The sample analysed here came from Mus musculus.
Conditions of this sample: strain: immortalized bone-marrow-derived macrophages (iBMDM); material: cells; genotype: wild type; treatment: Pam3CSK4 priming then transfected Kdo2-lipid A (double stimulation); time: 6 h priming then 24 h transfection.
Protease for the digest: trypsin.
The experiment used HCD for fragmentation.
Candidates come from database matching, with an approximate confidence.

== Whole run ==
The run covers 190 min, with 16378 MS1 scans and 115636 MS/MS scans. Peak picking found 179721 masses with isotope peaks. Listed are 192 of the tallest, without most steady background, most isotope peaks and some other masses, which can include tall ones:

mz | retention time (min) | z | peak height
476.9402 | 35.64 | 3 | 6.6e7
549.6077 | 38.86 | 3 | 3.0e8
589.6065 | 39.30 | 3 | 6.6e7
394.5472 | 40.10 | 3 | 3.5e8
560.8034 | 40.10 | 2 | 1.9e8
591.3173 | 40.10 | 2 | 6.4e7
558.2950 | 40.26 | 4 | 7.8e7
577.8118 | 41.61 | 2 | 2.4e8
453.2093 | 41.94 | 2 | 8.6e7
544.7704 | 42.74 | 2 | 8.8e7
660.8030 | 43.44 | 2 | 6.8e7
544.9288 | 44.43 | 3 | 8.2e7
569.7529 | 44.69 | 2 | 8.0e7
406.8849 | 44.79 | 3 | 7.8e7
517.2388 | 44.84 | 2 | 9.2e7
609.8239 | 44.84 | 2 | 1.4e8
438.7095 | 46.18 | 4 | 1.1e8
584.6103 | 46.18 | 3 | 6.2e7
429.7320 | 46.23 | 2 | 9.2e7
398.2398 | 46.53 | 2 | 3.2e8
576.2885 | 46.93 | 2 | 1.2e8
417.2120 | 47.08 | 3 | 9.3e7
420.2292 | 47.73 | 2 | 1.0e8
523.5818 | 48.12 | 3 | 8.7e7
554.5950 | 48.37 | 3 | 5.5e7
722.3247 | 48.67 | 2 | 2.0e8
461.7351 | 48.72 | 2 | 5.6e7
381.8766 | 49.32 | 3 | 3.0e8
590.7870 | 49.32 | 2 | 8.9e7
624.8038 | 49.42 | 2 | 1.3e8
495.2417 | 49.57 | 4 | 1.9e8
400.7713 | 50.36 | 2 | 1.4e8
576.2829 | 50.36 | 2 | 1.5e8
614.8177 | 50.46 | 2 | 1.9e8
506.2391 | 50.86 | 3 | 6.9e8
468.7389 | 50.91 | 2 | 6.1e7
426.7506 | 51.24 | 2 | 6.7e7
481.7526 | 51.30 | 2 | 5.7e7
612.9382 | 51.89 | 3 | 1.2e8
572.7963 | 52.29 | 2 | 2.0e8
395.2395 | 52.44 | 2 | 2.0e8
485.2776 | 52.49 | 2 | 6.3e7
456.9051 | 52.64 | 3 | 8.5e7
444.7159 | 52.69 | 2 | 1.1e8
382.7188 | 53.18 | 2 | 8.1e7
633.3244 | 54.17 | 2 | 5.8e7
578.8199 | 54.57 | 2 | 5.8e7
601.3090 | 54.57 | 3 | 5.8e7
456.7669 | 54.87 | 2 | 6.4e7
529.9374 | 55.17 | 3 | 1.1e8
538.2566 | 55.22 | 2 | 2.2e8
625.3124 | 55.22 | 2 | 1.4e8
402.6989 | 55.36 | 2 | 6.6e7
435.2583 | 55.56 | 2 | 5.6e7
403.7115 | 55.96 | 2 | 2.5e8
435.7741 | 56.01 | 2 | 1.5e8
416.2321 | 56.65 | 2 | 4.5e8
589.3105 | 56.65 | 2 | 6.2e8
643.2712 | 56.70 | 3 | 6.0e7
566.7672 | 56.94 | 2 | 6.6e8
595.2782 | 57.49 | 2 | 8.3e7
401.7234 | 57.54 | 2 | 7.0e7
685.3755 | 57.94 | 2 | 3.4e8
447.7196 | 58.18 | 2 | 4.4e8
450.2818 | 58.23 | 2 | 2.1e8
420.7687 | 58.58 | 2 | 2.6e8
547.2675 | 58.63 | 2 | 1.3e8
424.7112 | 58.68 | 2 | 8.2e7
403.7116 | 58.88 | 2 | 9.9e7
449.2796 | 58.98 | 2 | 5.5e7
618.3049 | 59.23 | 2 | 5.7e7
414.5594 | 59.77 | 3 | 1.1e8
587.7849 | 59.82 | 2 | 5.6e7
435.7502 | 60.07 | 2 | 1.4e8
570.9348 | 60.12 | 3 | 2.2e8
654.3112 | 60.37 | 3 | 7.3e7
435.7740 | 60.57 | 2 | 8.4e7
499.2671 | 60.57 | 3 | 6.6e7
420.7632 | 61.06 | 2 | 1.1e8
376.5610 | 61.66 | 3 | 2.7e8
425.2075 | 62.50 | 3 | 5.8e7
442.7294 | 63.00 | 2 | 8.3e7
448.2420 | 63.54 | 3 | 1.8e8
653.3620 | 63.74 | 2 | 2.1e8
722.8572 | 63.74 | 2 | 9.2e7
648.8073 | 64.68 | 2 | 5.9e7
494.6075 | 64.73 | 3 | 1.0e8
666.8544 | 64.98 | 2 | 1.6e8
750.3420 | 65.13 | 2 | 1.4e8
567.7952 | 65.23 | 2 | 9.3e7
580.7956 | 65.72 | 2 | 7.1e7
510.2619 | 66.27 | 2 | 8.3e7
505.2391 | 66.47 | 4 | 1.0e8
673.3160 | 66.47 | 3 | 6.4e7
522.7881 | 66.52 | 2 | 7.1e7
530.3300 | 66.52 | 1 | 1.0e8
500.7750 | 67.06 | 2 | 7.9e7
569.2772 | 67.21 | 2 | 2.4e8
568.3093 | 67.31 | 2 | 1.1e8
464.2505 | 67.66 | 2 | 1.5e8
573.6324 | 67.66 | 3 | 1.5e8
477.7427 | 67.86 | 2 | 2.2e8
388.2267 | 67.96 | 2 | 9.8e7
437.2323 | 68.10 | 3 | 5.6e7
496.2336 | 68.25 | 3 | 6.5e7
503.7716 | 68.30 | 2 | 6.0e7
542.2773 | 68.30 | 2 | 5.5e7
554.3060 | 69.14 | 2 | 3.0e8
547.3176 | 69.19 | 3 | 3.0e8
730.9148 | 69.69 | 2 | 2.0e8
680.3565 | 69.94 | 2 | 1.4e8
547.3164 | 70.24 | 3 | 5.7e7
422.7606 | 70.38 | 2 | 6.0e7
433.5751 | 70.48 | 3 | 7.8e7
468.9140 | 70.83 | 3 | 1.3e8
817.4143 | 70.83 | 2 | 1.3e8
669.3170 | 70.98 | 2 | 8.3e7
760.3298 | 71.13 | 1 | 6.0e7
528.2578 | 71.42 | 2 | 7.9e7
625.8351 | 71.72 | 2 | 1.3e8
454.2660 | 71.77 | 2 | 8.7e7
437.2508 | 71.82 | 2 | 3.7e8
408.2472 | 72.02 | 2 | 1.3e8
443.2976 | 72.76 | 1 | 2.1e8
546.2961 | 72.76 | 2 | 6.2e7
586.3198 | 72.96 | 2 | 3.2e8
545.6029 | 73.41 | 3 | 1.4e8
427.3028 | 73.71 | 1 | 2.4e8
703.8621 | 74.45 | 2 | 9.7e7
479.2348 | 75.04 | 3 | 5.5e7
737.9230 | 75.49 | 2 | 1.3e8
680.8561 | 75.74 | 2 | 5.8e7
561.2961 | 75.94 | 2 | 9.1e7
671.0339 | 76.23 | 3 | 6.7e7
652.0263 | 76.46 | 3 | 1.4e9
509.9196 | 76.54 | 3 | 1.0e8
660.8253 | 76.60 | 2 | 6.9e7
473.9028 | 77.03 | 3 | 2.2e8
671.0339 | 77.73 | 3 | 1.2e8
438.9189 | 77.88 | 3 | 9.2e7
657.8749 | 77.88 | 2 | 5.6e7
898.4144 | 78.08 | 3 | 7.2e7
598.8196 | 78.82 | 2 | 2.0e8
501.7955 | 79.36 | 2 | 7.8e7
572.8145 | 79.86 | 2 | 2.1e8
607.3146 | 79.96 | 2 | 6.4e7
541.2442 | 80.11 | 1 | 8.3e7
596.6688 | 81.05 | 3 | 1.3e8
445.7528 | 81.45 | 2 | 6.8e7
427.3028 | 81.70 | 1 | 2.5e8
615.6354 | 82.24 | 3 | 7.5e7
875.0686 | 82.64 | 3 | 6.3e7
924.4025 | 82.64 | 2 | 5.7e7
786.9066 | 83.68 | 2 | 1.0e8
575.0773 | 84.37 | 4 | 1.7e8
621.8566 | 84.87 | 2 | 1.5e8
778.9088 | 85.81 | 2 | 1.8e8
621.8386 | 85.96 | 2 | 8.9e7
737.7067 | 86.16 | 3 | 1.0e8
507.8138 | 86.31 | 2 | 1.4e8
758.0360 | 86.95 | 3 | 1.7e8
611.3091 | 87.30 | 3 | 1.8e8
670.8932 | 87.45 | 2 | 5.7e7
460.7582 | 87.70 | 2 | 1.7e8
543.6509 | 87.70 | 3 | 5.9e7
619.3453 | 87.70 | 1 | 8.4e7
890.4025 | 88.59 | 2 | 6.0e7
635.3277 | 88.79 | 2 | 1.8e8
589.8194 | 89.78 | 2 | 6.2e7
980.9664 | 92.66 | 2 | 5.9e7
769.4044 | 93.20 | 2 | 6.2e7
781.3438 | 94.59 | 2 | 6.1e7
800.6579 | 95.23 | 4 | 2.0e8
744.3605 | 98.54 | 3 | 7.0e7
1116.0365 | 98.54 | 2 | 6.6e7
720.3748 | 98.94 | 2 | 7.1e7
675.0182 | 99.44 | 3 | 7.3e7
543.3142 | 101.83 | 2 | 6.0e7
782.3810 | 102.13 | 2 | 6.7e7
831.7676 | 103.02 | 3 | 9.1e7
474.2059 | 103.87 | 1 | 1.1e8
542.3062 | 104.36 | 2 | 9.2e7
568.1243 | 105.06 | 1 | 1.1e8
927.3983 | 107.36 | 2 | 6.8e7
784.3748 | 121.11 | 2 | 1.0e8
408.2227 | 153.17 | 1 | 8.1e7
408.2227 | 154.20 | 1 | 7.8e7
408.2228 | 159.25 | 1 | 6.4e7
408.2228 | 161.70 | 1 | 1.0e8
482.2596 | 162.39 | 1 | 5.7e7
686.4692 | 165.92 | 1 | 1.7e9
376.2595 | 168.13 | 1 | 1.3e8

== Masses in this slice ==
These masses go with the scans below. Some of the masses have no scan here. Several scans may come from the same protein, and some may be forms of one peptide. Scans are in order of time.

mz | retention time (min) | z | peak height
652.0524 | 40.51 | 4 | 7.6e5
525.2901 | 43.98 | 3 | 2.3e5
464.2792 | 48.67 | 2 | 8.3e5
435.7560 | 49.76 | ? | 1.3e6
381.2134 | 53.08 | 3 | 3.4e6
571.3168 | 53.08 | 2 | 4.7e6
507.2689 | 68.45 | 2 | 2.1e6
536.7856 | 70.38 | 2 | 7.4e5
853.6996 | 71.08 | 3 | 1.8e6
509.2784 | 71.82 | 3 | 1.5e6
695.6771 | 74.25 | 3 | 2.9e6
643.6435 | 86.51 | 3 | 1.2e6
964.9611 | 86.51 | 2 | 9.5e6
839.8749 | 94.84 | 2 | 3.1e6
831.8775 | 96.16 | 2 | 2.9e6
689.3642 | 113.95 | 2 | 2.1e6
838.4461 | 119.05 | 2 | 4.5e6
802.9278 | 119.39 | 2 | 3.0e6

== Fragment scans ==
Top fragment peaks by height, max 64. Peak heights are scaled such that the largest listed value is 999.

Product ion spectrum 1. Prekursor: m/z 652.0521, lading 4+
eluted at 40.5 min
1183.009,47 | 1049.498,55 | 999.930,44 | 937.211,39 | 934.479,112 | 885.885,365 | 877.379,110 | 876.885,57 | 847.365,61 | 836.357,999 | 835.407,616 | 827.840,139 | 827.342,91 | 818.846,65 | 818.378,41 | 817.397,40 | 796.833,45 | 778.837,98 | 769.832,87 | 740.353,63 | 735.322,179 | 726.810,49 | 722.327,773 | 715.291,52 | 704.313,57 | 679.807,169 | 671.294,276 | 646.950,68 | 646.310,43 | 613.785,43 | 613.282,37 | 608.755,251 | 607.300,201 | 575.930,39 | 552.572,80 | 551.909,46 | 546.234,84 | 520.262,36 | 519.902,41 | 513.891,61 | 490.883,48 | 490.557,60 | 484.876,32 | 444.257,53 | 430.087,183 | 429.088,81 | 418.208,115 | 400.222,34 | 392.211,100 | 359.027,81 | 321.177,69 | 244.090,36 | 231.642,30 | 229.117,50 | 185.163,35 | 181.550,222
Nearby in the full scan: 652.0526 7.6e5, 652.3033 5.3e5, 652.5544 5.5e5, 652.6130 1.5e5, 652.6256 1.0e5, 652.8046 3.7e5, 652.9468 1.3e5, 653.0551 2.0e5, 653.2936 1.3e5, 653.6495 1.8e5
Sequence: LEHSKESQESADQSDVIDSQASSK
Chance of being right: 90%
From: Osteopontin (Spp1, P10923)
Peak annotations: {"229.117": "internal ID", "244.090": "internal DQ", "321.177": "y3", "392.211": "y4", "418.208": "y8^2", "490.557": "b13^3", "520.262": "y5", "607.300": "y6", "613.785": "b11^2", "671.294": "b12^2", "704.313": "y7-H2O", "722.327": "y7", "726.810": "b13-NH3^2", "735.322": "b13^2", "769.832": "b14-H2O^2", "778.837": "b14^2", "817.397": "y8-H2O", "818.378": "y8-NH3", "827.342": "b15-H2O^2", "827.840": "b15-NH3^2", "835.407": "y8", "836.357": "b15^2", "876.885": "b16-H2O^2", "877.379": "b16-NH3^2", "885.885": "b16^2", "934.479": "y9", "999.930": "b18^2", "1049.498": "y10"}

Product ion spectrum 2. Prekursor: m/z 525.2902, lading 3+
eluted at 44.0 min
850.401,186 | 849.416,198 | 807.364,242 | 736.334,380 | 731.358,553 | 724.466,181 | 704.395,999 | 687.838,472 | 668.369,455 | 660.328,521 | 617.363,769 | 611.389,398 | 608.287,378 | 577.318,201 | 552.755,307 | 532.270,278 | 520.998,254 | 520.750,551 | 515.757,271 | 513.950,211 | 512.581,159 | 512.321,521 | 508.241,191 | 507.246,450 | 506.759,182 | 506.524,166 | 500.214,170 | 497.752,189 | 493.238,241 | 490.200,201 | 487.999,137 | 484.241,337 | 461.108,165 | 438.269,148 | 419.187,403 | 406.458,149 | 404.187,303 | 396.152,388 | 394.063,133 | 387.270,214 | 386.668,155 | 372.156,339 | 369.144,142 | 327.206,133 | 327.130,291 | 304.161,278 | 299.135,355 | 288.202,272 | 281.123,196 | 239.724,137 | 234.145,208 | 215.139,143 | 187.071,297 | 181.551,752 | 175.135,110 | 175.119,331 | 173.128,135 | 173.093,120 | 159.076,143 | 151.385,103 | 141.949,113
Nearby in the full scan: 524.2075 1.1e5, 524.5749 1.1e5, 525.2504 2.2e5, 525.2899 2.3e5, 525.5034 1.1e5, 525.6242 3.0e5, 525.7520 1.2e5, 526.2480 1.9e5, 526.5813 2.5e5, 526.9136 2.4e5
Sequence: KVANVVINQTASDSK
Chance of being right: 99%
From: B-TFIID TATA-box binding protein associated factor 1 (Btaf1, E9QAE3)
Peak annotations: {"234.145": "y2", "507.246": "y5", "512.321": "b5", "608.287": "y6", "611.389": "b6", "724.466": "b7", "736.334": "y7", "850.401": "y8"}

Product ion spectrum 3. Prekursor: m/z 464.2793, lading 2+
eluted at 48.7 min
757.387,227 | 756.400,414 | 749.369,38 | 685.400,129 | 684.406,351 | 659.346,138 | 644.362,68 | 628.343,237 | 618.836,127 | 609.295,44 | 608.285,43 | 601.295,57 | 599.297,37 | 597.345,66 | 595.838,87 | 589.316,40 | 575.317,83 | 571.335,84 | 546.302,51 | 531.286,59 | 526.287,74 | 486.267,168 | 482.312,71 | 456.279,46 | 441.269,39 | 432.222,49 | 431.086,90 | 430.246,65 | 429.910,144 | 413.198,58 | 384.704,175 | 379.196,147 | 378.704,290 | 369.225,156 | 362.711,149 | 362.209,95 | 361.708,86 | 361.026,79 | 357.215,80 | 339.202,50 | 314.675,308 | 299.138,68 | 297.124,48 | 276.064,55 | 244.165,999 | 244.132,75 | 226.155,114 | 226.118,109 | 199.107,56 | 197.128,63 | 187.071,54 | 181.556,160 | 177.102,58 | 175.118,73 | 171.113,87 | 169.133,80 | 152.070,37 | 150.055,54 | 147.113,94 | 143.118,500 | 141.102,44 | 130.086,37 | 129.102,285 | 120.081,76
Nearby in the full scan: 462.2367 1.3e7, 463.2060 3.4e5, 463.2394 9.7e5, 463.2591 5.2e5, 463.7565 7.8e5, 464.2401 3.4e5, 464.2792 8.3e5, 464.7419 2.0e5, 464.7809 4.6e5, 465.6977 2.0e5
Sequence: DKLVLDPK
Chance of being right: 95%
From: Osteopontin (Spp1, P10923)
Peak annotations: {"129.102": "y1-H2O", "130.086": "y1-NH3", "147.113": "y1", "226.118": "b2-H2O", "226.155": "y2-H2O", "244.132": "b2", "244.165": "y2", "339.202": "b3-H2O", "357.215": "b3", "441.269": "internal LVLD", "456.279": "b4", "571.335": "y5", "684.406": "b6"}

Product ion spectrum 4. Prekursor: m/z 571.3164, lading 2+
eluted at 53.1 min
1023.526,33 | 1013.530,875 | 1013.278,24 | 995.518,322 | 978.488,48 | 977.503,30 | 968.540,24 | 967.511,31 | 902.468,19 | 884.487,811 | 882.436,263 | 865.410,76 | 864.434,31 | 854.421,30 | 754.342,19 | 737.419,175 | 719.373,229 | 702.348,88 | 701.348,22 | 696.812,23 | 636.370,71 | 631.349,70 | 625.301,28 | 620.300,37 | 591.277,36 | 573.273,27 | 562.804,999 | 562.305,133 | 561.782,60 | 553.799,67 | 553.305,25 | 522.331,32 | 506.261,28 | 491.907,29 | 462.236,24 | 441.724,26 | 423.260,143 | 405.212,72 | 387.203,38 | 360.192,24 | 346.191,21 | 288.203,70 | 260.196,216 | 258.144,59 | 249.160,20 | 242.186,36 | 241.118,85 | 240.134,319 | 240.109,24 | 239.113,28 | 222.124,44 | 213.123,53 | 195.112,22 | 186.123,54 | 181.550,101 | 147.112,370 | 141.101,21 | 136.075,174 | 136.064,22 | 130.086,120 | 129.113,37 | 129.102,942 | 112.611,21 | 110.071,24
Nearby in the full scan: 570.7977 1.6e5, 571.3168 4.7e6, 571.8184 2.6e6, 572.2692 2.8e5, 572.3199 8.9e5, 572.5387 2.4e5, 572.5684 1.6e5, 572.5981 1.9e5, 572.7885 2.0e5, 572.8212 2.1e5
Sequence: KEFTNVYIK
Chance of being right: 99%
From: Polyadenylate-binding protein 1 (Pabpc1, P29341)
Peak annotations: {"129.102": "y1-H2O", "130.086": "y1-NH3", "136.075": "imm Y", "147.112": "y1", "240.134": "b2-H2O", "241.118": "b2-NH3", "242.186": "y2-H2O", "258.144": "b2", "260.196": "y2", "360.192": "b6^2", "387.203": "b3-H2O", "405.212": "b3", "423.260": "y3", "441.724": "b7^2", "462.236": "internal FTNV", "506.261": "b4", "522.331": "y4", "562.305": "p-H2O^2", "562.804": "p-NH3^2", "620.300": "b5", "636.370": "y5", "702.348": "b6-NH3", "719.373": "b6", "737.419": "y6", "865.410": "b7-NH3", "882.436": "b7", "884.487": "y7", "977.503": "b8-H2O", "978.488": "b8-NH3", "995.518": "b8", "1013.530": "y8"}

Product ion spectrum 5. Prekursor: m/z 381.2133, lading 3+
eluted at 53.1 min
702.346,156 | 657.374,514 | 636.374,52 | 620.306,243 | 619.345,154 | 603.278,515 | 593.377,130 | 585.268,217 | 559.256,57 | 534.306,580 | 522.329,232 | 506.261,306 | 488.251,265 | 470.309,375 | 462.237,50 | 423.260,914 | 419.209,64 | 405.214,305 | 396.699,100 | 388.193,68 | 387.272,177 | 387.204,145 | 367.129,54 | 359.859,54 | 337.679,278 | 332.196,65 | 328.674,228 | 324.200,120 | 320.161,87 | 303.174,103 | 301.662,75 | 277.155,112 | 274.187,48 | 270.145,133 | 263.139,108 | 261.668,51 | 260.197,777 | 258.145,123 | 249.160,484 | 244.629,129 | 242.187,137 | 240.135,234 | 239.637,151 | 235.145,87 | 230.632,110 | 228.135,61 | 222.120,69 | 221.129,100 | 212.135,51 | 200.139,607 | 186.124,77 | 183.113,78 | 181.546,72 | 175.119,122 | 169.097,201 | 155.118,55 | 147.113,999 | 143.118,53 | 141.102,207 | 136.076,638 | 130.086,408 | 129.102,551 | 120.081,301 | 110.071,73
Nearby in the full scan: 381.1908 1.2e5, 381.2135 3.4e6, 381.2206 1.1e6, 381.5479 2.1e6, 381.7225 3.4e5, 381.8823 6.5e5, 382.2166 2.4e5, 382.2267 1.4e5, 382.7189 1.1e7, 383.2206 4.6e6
The same neutral mass as scan 4, in a different charge state and at about the same time. Shared peaks include scan 4's b3, b4, b5, y1, y2, y3, y4 and y5.
Sequence: KEFTNVYIK
Chance of being right: 99%
From: Polyadenylate-binding protein 1 (Pabpc1, P29341)
Peak annotations: {"120.081": "imm F", "129.102": "y1-H2O", "130.086": "y1-NH3", "136.076": "imm Y", "147.113": "y1", "212.135": "y3^2", "235.145": "internal VY-CO", "240.135": "b2-H2O", "242.187": "y2-H2O", "244.629": "b4-H2O^2", "249.160": "internal YI-CO", "258.145": "b2", "260.197": "y2", "261.668": "y4^2", "263.139": "internal VY", "277.155": "internal YI", "387.204": "b3-H2O", "405.214": "b3", "423.260": "y3", "462.237": "internal FTNV", "488.251": "b4-H2O", "506.261": "b4", "522.329": "y4", "603.278": "b5-NH3", "619.345": "y5-NH3", "620.306": "b5", "636.374": "y5", "702.346": "b6-NH3"}

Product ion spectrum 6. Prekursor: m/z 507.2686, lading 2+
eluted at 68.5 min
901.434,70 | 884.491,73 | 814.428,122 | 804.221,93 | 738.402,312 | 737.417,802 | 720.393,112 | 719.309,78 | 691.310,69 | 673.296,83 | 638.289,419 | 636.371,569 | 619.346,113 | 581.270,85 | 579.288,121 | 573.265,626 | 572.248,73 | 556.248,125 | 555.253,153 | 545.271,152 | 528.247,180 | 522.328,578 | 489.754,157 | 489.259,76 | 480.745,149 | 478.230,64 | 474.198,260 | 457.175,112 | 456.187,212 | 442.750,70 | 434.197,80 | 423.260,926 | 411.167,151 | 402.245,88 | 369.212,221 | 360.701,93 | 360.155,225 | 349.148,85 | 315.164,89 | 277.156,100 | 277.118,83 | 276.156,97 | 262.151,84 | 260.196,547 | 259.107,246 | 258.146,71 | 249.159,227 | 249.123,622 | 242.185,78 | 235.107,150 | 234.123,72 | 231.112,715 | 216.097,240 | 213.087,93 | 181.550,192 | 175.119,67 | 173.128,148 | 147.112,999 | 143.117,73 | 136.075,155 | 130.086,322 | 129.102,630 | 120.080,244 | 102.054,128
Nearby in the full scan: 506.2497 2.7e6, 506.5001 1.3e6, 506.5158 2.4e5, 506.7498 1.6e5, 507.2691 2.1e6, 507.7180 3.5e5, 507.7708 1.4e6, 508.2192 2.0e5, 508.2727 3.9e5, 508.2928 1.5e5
Relative to scan 5, this peptide measures about 128.10 Da lighter. Recurring here: that scan's y1, y2, y3, y4 and y5. Shifted by that mass: scan 5's b3 to 277.118 (b2 here).
Sequence: EFTNVYIK
Chance of being right: 99%
From: Polyadenylate-binding protein 1 (Pabpc1, P29341)
Peak annotations: {"102.054": "a1", "120.080": "imm F", "129.102": "y1-H2O", "130.086": "y1-NH3", "136.075": "imm Y", "147.112": "y1", "216.097": "internal TN", "242.185": "y2-H2O", "249.123": "a2", "249.159": "internal YI-CO", "259.107": "b2-H2O", "260.196": "y2", "277.118": "b2", "277.156": "internal YI", "315.164": "internal TNV", "360.155": "b3-H2O", "360.701": "y6-NH3^2", "369.212": "y6^2", "423.260": "y3", "442.750": "y7^2", "474.198": "b4-H2O", "478.230": "internal TNVY", "522.328": "y4", "573.265": "b5-H2O", "619.346": "y5-NH3", "636.371": "y5", "720.393": "y6-NH3", "737.417": "y6", "884.491": "y7"}

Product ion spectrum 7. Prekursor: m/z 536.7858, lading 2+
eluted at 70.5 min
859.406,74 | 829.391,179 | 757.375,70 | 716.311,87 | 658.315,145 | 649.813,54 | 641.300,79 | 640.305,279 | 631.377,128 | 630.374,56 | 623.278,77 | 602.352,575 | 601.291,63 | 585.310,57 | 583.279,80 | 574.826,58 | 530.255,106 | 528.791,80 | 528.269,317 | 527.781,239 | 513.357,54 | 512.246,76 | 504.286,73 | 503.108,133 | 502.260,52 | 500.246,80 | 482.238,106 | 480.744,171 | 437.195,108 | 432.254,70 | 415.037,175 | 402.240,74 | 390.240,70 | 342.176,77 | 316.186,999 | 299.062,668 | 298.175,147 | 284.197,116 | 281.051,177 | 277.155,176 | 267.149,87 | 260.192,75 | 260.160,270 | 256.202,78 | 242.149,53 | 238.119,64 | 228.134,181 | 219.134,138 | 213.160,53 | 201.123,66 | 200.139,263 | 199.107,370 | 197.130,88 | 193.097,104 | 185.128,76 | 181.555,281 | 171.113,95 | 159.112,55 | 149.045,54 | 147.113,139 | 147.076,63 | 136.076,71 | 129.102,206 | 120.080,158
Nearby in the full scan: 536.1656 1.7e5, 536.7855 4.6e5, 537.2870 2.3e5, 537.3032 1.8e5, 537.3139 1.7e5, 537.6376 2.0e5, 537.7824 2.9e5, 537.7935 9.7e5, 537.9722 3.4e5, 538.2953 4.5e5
Sequence: (+57.02)-AVNSATGVPTV
Chance of being right: 65%
From: Polyadenylate-binding protein 1 (Pabpc1, P29341), if the peptide is right
Peak annotations: {"200.139": "a2", "201.123": "y2-H2O", "219.134": "y2", "228.134": "b2", "298.175": "y3-H2O", "316.186": "y3", "342.176": "b3", "482.238": "b5-H2O", "500.246": "b5", "527.781": "p-H2O^2", "528.269": "p-NH3^2", "583.279": "b6-H2O", "601.291": "b6", "640.305": "b7-H2O", "658.315": "b7", "757.375": "b8"}

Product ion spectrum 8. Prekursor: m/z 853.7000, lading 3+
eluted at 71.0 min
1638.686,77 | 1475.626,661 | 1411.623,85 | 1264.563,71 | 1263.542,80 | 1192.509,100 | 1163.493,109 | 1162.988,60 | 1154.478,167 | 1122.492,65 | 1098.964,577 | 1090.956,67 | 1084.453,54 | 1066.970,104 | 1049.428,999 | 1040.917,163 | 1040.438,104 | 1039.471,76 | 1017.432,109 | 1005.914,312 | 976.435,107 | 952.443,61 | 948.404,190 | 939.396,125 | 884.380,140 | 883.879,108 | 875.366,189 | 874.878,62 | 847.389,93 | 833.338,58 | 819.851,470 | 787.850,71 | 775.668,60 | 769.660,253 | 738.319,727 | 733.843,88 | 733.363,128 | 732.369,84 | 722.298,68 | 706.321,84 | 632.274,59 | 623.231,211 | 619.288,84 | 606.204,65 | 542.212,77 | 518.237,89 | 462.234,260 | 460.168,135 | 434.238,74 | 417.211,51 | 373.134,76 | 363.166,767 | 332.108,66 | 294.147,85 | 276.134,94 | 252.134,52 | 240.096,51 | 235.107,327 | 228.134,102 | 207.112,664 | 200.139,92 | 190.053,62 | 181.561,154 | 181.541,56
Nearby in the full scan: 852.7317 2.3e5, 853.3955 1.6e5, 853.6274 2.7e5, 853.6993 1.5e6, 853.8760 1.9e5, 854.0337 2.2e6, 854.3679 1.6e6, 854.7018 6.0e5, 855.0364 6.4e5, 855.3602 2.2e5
Sequence: SFQVSDEQYPDATDEDLTSHM(+15.99)K
Chance of being right: 99%
From: Osteopontin (Spp1, P10923)
Peak annotations: {"200.139": "internal QV-CO", "207.112": "a2", "228.134": "internal QV", "235.107": "b2", "276.134": "internal FQ", "294.147": "y2", "332.108": "internal SDE", "363.166": "b3", "373.134": "internal DEQ", "434.238": "a4", "460.168": "internal SDEQ", "462.234": "b4", "518.237": "y4", "619.288": "y5", "632.274": "y11^2", "706.321": "y13-CH4SO^2", "732.369": "y6", "738.319": "y13^2", "775.668": "y20^3", "787.850": "y14-CH4SO^2", "819.851": "y14^2", "847.389": "y7", "874.878": "y15-H2O^2", "875.366": "y15-NH3^2", "883.879": "y15^2", "884.380": "y15^2 isotope", "939.396": "y16-H2O^2", "948.404": "y16^2", "976.435": "y8", "1005.914": "y17^2", "1017.432": "y18-CH4SO^2", "1040.917": "y18-NH3^2", "1049.428": "y18^2", "1066.970": "y19-CH4SO^2", "1084.453": "b9", "1098.964": "y19^2", "1154.478": "y20-NH3^2", "1162.988": "y20^2", "1163.493": "b10-H2O", "1192.509": "y10", "1263.542": "y11", "1411.623": "y13-CH4SO", "1475.626": "y13", "1638.686": "y14"}

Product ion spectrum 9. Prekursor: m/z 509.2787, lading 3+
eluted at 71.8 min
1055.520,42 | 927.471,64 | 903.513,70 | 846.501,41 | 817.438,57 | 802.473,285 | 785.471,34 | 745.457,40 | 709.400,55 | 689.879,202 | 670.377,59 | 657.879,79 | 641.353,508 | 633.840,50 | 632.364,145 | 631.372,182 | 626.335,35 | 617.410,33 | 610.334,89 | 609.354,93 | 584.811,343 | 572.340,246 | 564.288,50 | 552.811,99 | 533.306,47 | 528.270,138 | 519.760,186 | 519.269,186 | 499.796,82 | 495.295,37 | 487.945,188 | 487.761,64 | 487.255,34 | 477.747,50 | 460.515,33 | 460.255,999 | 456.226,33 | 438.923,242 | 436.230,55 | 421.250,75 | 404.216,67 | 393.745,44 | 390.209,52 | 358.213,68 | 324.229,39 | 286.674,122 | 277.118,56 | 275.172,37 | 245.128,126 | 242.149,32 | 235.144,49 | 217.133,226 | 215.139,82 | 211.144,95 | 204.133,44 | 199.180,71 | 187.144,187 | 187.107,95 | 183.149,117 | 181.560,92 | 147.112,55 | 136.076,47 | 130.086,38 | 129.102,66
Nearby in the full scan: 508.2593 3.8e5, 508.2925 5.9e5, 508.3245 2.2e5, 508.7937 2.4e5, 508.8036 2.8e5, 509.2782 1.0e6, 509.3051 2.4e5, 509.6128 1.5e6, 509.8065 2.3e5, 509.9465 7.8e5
Sequence: FPLIQAM(+15.99)HPSLAGK
Chance of being right: 99%
From: Polyadenylate-binding protein 1 (Pabpc1, P29341)
Peak annotations: {"129.102": "y1-H2O", "130.086": "y1-NH3", "147.112": "y1", "183.149": "internal PL-CO", "187.107": "y2-NH3", "204.133": "y2", "211.144": "internal PL", "217.133": "a2", "242.149": "internal IQ", "245.128": "b2", "275.172": "y3", "286.674": "y6^2", "324.229": "internal PLI", "358.213": "b3", "390.209": "y11^3", "460.255": "y13^3", "477.747": "b8^2", "487.945": "p-CH4SO^3", "519.269": "y10-H2O^2", "519.760": "y10-NH3^2", "528.270": "y10^2", "552.811": "y11-CH4SO^2", "572.340": "y6", "584.811": "y11^2", "609.354": "y12-CH4SO^2", "626.335": "b11^2", "641.353": "y12^2", "657.879": "y13-CH4SO^2", "689.879": "y13^2", "709.400": "y7", "927.471": "y9"}

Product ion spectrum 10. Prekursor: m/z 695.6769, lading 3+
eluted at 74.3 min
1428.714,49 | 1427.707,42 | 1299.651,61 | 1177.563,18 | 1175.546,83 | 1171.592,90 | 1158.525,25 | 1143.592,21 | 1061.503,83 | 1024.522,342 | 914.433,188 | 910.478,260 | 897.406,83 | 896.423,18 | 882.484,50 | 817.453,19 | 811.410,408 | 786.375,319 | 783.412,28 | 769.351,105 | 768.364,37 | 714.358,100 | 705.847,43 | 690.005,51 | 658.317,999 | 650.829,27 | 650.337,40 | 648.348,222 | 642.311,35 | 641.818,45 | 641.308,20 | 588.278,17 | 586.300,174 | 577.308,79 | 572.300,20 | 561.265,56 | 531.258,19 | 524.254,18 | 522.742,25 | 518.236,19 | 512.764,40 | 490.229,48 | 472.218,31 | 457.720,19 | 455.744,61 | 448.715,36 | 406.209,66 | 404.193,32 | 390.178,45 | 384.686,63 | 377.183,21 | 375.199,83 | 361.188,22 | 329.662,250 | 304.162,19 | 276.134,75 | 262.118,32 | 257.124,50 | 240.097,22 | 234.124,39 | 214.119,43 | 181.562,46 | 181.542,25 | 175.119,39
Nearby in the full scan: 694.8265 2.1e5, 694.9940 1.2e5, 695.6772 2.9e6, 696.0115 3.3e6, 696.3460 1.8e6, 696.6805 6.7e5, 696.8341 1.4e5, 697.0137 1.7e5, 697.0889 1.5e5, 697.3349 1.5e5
Sequence: RSLGYAYVNFQQPADAER
Chance of being right: 99%
From: Polyadenylate-binding protein 1 (Pabpc1, P29341)
Peak annotations: {"175.119": "y1", "214.119": "internal VN", "234.124": "internal NF-CO", "257.124": "internal QQ", "262.118": "internal NF", "276.134": "internal FQ", "304.162": "y2", "329.662": "y6^2", "361.188": "internal VNF", "375.199": "y3", "377.183": "internal YVN", "384.686": "y7-H2O^2", "390.178": "internal NFQ", "404.193": "internal FQQ", "406.209": "b7^2", "448.715": "y8-H2O^2", "455.744": "b8^2", "457.720": "y8^2", "472.218": "y4-H2O", "490.229": "y4", "512.764": "b9^2", "518.236": "internal NFQQ", "522.742": "y9-NH3^2", "524.254": "internal YVNF", "531.258": "y9^2", "561.265": "y5", "577.308": "b5", "586.300": "b10^2", "588.278": "y10^2", "641.818": "b11-NH3^2", "648.348": "b6", "658.317": "y6", "690.005": "p-NH3^3", "705.847": "b12-NH3^2", "714.358": "b12^2", "768.364": "y7-H2O", "769.351": "y7-NH3", "783.412": "a7", "786.375": "y7", "811.410": "b7", "882.484": "a8", "896.423": "y8-H2O", "897.406": "y8-NH3", "910.478": "b8", "914.433": "y8", "1024.522": "b9", "1061.503": "y9", "1143.592": "a10", "1158.525": "y10-NH3", "1171.592": "b10", "1175.546": "y10", "1299.651": "b11", "1427.707": "b12", "1428.714": "b12 isotope"}

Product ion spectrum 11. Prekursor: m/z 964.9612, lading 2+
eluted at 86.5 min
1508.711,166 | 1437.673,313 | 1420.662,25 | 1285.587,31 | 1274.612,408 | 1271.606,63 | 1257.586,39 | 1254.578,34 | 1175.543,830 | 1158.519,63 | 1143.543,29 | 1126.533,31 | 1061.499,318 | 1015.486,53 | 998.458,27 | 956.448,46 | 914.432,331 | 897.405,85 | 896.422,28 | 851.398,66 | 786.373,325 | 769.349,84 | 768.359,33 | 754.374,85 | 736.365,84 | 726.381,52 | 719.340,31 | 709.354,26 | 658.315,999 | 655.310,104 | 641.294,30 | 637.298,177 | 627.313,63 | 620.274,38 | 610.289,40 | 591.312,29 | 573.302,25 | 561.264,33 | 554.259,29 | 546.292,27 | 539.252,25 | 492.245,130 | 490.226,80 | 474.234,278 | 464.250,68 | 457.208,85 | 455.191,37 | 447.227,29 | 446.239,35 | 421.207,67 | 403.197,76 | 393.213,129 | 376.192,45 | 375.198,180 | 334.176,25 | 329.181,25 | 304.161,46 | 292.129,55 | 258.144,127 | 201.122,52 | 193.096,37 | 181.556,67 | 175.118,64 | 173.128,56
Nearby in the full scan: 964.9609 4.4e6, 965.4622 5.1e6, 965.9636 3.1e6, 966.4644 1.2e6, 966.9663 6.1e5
Compared with scan 10, this peptide measures about 156.10 Da lighter. The peaks in common include scan 10's y3, y4, y5, y6, y7, y8, y9 and y10. Shifted by that mass: scan 10's b5 to 421.207 (b4 here), b6 to 492.245 (b5 here), b7 to 655.310 (b6 here), b8 to 754.374 (b7 here), b10 to 1015.486 (b9 here).
Sequence: SLGYAYVNFQQPADAER
Chance of being right: 99%
From: Polyadenylate-binding protein 1 (Pabpc1, P29341)
Peak annotations: {"173.128": "a2", "175.118": "y1", "201.122": "b2", "258.144": "b3", "292.129": "internal GYA", "304.161": "y2", "334.176": "internal LGY", "375.198": "y3", "393.213": "a4", "403.197": "b4-H2O", "421.207": "b4", "455.191": "internal GYAY", "464.250": "a5", "474.234": "b5-H2O", "490.226": "y4", "492.245": "b5", "561.264": "y5", "627.313": "a6", "637.298": "b6-H2O", "641.294": "y6-NH3", "655.310": "b6", "658.315": "y6", "719.340": "y12^2", "726.381": "a7", "736.365": "b7-H2O", "754.374": "b7", "768.359": "y7-H2O", "769.349": "y7-NH3", "786.373": "y7", "851.398": "b8-NH3", "896.422": "y8-H2O", "897.405": "y8-NH3", "914.432": "y8", "956.448": "p-NH3^2", "998.458": "b9-NH3", "1015.486": "b9", "1061.499": "y9", "1143.543": "b10", "1158.519": "y10-NH3", "1175.543": "y10", "1254.578": "b11-NH3", "1257.586": "y11-NH3", "1271.606": "b11", "1274.612": "y11", "1437.673": "y12", "1508.711": "y13"}

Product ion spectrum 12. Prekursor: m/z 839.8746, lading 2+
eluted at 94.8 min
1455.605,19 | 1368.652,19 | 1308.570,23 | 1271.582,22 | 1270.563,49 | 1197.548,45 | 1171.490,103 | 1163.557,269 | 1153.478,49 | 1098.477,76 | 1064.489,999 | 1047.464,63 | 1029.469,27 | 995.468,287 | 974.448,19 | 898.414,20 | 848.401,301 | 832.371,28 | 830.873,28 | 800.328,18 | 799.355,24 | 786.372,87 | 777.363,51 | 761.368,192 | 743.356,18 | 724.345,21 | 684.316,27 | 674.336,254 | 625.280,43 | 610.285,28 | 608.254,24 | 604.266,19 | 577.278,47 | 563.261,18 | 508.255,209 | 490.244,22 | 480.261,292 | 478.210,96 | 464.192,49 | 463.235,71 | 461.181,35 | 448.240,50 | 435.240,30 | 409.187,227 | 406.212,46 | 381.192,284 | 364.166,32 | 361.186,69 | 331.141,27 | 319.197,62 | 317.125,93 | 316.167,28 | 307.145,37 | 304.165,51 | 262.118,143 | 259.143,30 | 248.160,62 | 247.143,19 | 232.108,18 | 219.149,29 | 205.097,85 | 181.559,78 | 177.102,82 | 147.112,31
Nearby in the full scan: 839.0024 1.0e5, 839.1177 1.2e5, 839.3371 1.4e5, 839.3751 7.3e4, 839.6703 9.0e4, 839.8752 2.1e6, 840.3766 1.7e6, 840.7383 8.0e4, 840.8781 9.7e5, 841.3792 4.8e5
Sequence: unidentified

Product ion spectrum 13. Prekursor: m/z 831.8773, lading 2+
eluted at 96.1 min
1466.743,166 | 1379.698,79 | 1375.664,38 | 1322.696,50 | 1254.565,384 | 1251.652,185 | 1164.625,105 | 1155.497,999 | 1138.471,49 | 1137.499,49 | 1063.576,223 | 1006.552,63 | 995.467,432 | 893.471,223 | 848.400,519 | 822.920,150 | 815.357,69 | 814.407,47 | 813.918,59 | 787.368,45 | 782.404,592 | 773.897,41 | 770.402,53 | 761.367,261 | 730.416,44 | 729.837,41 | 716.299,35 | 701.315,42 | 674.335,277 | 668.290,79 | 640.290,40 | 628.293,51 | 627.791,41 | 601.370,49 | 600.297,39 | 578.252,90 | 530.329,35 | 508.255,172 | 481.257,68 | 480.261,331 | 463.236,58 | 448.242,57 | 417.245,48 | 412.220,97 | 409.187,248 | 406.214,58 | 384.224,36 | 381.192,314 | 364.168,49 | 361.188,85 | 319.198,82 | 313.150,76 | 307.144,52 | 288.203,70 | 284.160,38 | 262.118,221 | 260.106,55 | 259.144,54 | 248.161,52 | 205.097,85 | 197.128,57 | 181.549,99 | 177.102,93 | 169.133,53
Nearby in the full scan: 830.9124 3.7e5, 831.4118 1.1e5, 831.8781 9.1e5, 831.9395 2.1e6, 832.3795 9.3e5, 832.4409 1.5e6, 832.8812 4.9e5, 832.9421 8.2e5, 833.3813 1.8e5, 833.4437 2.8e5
Sequence: GFGFVC(+57.02)FSSPEEATK
Chance of being right: 99%
From: Polyadenylate-binding protein 1 (Pabpc1, P29341) (or a close relative)
Peak annotations: {"177.102": "a2", "205.097": "b2", "248.161": "y2", "260.106": "internal VC(+57.02)", "262.118": "b3", "319.198": "y3", "381.192": "y7^2", "409.187": "b4", "448.242": "y4", "480.261": "a5", "508.255": "b5", "578.252": "y10^2", "627.791": "y11^2", "628.293": "y11^2 isotope", "640.290": "a6", "668.290": "b6", "674.335": "y6", "701.315": "y12^2", "729.837": "y13^2", "761.367": "y7", "815.357": "b7", "848.400": "y8", "995.467": "y9", "1137.499": "y10-H2O", "1138.471": "y10-NH3", "1155.497": "y10", "1254.565": "y11"}

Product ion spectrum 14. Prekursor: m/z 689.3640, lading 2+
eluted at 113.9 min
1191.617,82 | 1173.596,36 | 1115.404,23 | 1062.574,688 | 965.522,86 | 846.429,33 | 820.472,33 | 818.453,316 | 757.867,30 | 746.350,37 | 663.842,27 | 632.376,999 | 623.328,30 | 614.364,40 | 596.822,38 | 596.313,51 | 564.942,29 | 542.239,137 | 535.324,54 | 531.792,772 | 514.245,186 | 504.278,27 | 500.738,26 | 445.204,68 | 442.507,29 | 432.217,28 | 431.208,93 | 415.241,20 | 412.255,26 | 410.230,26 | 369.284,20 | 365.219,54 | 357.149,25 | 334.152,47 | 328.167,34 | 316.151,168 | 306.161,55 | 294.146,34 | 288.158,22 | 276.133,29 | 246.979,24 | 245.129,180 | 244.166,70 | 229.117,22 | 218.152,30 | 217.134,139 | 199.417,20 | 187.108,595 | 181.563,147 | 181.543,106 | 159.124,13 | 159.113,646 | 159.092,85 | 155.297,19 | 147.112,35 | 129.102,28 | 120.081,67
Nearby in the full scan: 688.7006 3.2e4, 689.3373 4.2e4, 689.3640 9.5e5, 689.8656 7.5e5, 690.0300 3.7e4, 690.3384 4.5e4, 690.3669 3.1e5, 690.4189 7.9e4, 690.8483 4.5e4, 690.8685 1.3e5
Sequence: SVEPFWPGLFAK
Chance of being right: 99%
From: Large ribosomal subunit protein P1 (Rplp1, P47955)
Peak annotations: {"120.081": "imm F", "129.102": "y1-H2O", "147.112": "y1", "159.092": "imm W", "159.113": "a2", "187.108": "b2", "217.134": "internal PF-CO", "218.152": "y2", "229.117": "internal VE", "245.129": "internal PF", "288.158": "a3", "306.161": "internal FW-CO", "316.151": "b3", "334.152": "internal FW", "365.219": "y3", "431.208": "internal PFW", "531.792": "y9^2", "535.324": "y5", "596.313": "y10^2", "632.376": "y6", "746.350": "b6", "818.453": "y7", "965.522": "y8", "1062.574": "y9", "1191.617": "y10"}

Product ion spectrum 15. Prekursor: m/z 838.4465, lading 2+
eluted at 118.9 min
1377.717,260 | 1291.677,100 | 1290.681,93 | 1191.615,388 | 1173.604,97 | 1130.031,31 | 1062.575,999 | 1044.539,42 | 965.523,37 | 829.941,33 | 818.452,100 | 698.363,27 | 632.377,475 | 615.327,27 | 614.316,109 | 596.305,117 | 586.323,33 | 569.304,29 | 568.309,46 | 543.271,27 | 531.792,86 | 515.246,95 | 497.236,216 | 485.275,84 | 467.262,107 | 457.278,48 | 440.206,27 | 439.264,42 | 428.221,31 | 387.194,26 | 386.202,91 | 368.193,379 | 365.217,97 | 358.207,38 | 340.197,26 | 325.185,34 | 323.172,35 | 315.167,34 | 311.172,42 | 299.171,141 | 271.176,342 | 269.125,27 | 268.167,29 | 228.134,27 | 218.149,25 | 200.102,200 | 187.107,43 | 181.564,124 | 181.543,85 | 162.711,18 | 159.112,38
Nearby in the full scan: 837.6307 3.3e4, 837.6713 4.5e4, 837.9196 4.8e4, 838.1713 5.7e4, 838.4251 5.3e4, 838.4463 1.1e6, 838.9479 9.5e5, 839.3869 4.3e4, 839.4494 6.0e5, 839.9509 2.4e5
Relative to scan 14, the neutral mass is about 298.16 Da heavier. Recurring here: scan 14's y2, y3, y6, y7, y8, y9, y9^2 and y10. Shifted by that mass: scan 14's b2 to 485.275 (b6 here), b3 to 614.316 (b7 here).
Sequence: AAGVSVEPFWPGLFAK
Chance of being right: 99%
From: Large ribosomal subunit protein P1 (Rplp1, P47955)
Peak annotations: {"159.112": "internal VS-CO", "187.107": "internal VS", "200.102": "b3", "218.149": "y2", "228.134": "internal AGV", "268.167": "internal PGL", "271.176": "a4", "299.171": "b4", "315.167": "internal AGVS", "358.207": "a5", "365.217": "y3", "368.193": "b5-H2O", "386.202": "b5", "457.278": "a6", "467.262": "b6-H2O", "485.275": "b6", "531.792": "y9^2", "614.316": "b7", "632.377": "y6", "698.363": "internal PFWPGL", "818.452": "y7", "965.523": "y8", "1062.575": "y9", "1173.604": "y10-H2O", "1191.615": "y10", "1290.681": "y11", "1291.677": "y11 isotope", "1377.717": "y12"}

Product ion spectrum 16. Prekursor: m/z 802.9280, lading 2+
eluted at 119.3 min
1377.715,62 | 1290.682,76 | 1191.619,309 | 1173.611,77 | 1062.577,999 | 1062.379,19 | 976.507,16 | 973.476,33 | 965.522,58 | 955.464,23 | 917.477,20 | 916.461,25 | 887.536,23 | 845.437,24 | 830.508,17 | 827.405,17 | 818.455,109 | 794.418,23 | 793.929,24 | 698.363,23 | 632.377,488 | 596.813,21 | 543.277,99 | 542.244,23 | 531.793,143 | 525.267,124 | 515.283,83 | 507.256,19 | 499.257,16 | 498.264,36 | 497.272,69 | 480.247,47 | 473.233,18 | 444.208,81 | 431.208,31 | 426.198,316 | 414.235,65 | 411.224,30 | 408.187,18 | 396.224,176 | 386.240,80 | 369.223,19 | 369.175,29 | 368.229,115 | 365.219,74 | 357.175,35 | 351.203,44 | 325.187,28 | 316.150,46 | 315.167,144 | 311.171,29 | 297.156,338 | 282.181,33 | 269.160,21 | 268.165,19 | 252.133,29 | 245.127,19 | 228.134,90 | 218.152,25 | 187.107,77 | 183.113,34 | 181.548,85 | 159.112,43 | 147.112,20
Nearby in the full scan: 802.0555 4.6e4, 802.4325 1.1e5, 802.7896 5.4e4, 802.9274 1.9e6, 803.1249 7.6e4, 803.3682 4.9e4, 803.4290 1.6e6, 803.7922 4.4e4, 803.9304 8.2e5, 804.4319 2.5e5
Against scan 15, this peptide measures about 71.04 Da lighter. Shared peaks include that scan's y6, y7, y8, y9, y9^2, y10, y11 and y12. Shifted by that mass: scan 15's b4 to 228.134 (b3 here), b5 to 315.167 (b4 here), b6 to 414.235 (b5 here), b7 to 543.277 (b6 here).
Sequence: AGVSVEPFWPGLFAK
Chance of being right: 99%
From: Large ribosomal subunit protein P1 (Rplp1, P47955)
Peak annotations: {"147.112": "y1", "159.112": "internal VS-CO", "187.107": "internal VS", "218.152": "y2", "228.134": "b3", "245.127": "internal PF", "268.165": "internal PGL", "297.156": "b4-H2O", "315.167": "b4", "316.150": "internal SVE", "365.219": "y3", "386.240": "a5", "396.224": "b5-H2O", "414.235": "b5", "431.208": "internal PFW", "515.283": "a6", "525.267": "b6-H2O", "531.793": "y9^2", "543.277": "b6", "632.377": "y6", "698.363": "internal PFWPGL", "793.929": "p-H2O^2", "794.418": "p-NH3^2", "818.455": "y7", "955.464": "b9-H2O", "965.522": "y8", "973.476": "b9", "1062.577": "y9", "1173.611": "y10-H2O", "1191.619": "y10", "1290.682": "y11", "1377.715": "y12"}

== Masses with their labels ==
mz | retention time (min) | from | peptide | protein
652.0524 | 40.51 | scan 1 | LEHSKESQESADQSDVIDSQASSK | Spp1
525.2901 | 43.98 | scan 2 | KVANVVINQTASDSK | Btaf1
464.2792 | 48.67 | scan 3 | DKLVLDPK | Spp1
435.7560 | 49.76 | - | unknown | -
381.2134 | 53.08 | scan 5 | KEFTNVYIK | Pabpc1
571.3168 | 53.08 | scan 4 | KEFTNVYIK | Pabpc1
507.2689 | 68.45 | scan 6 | EFTNVYIK | Pabpc1
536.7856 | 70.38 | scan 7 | (+57.02)-AVNSATGVPTV (uncertain) | Pabpc1, if the peptide is right
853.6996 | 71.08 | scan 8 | SFQVSDEQYPDATDEDLTSHM(+15.99)K | Spp1
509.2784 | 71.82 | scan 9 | FPLIQAM(+15.99)HPSLAGK | Pabpc1
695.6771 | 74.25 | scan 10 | RSLGYAYVNFQQPADAER | Pabpc1
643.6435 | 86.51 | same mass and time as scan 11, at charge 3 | SLGYAYVNFQQPADAER | Pabpc1
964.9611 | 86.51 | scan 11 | SLGYAYVNFQQPADAER | Pabpc1
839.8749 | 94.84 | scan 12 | unknown | -
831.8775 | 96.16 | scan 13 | GFGFVC(+57.02)FSSPEEATK | Pabpc1 (or a close relative)
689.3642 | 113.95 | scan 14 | SVEPFWPGLFAK | Rplp1
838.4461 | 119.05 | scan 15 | AAGVSVEPFWPGLFAK | Rplp1
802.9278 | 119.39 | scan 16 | AGVSVEPFWPGLFAK | Rplp1

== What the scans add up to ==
- Scans 1, 3 and 8: 3 peptides of Osteopontin (Spp1, P10923). These scans cover residues 158-179, 225-248 and 263-270 of its 294 residues.
- Scans 4, 5, 6, 9, 10, 11 and 13: 6 peptides of Polyadenylate-binding protein 1 (Pabpc1, P29341). These scans cover residues 50-67, 188-196, 334-348 and 567-580 of its 636 residues. 1 of the peptides could also come from a close relative. Scan 7 may belong here too.
- Scans 14, 15 and 16: 3 peptides of Large ribosomal subunit protein P1 (Rplp1, P47955). These scans cover residues 34-49 of its 114 residues.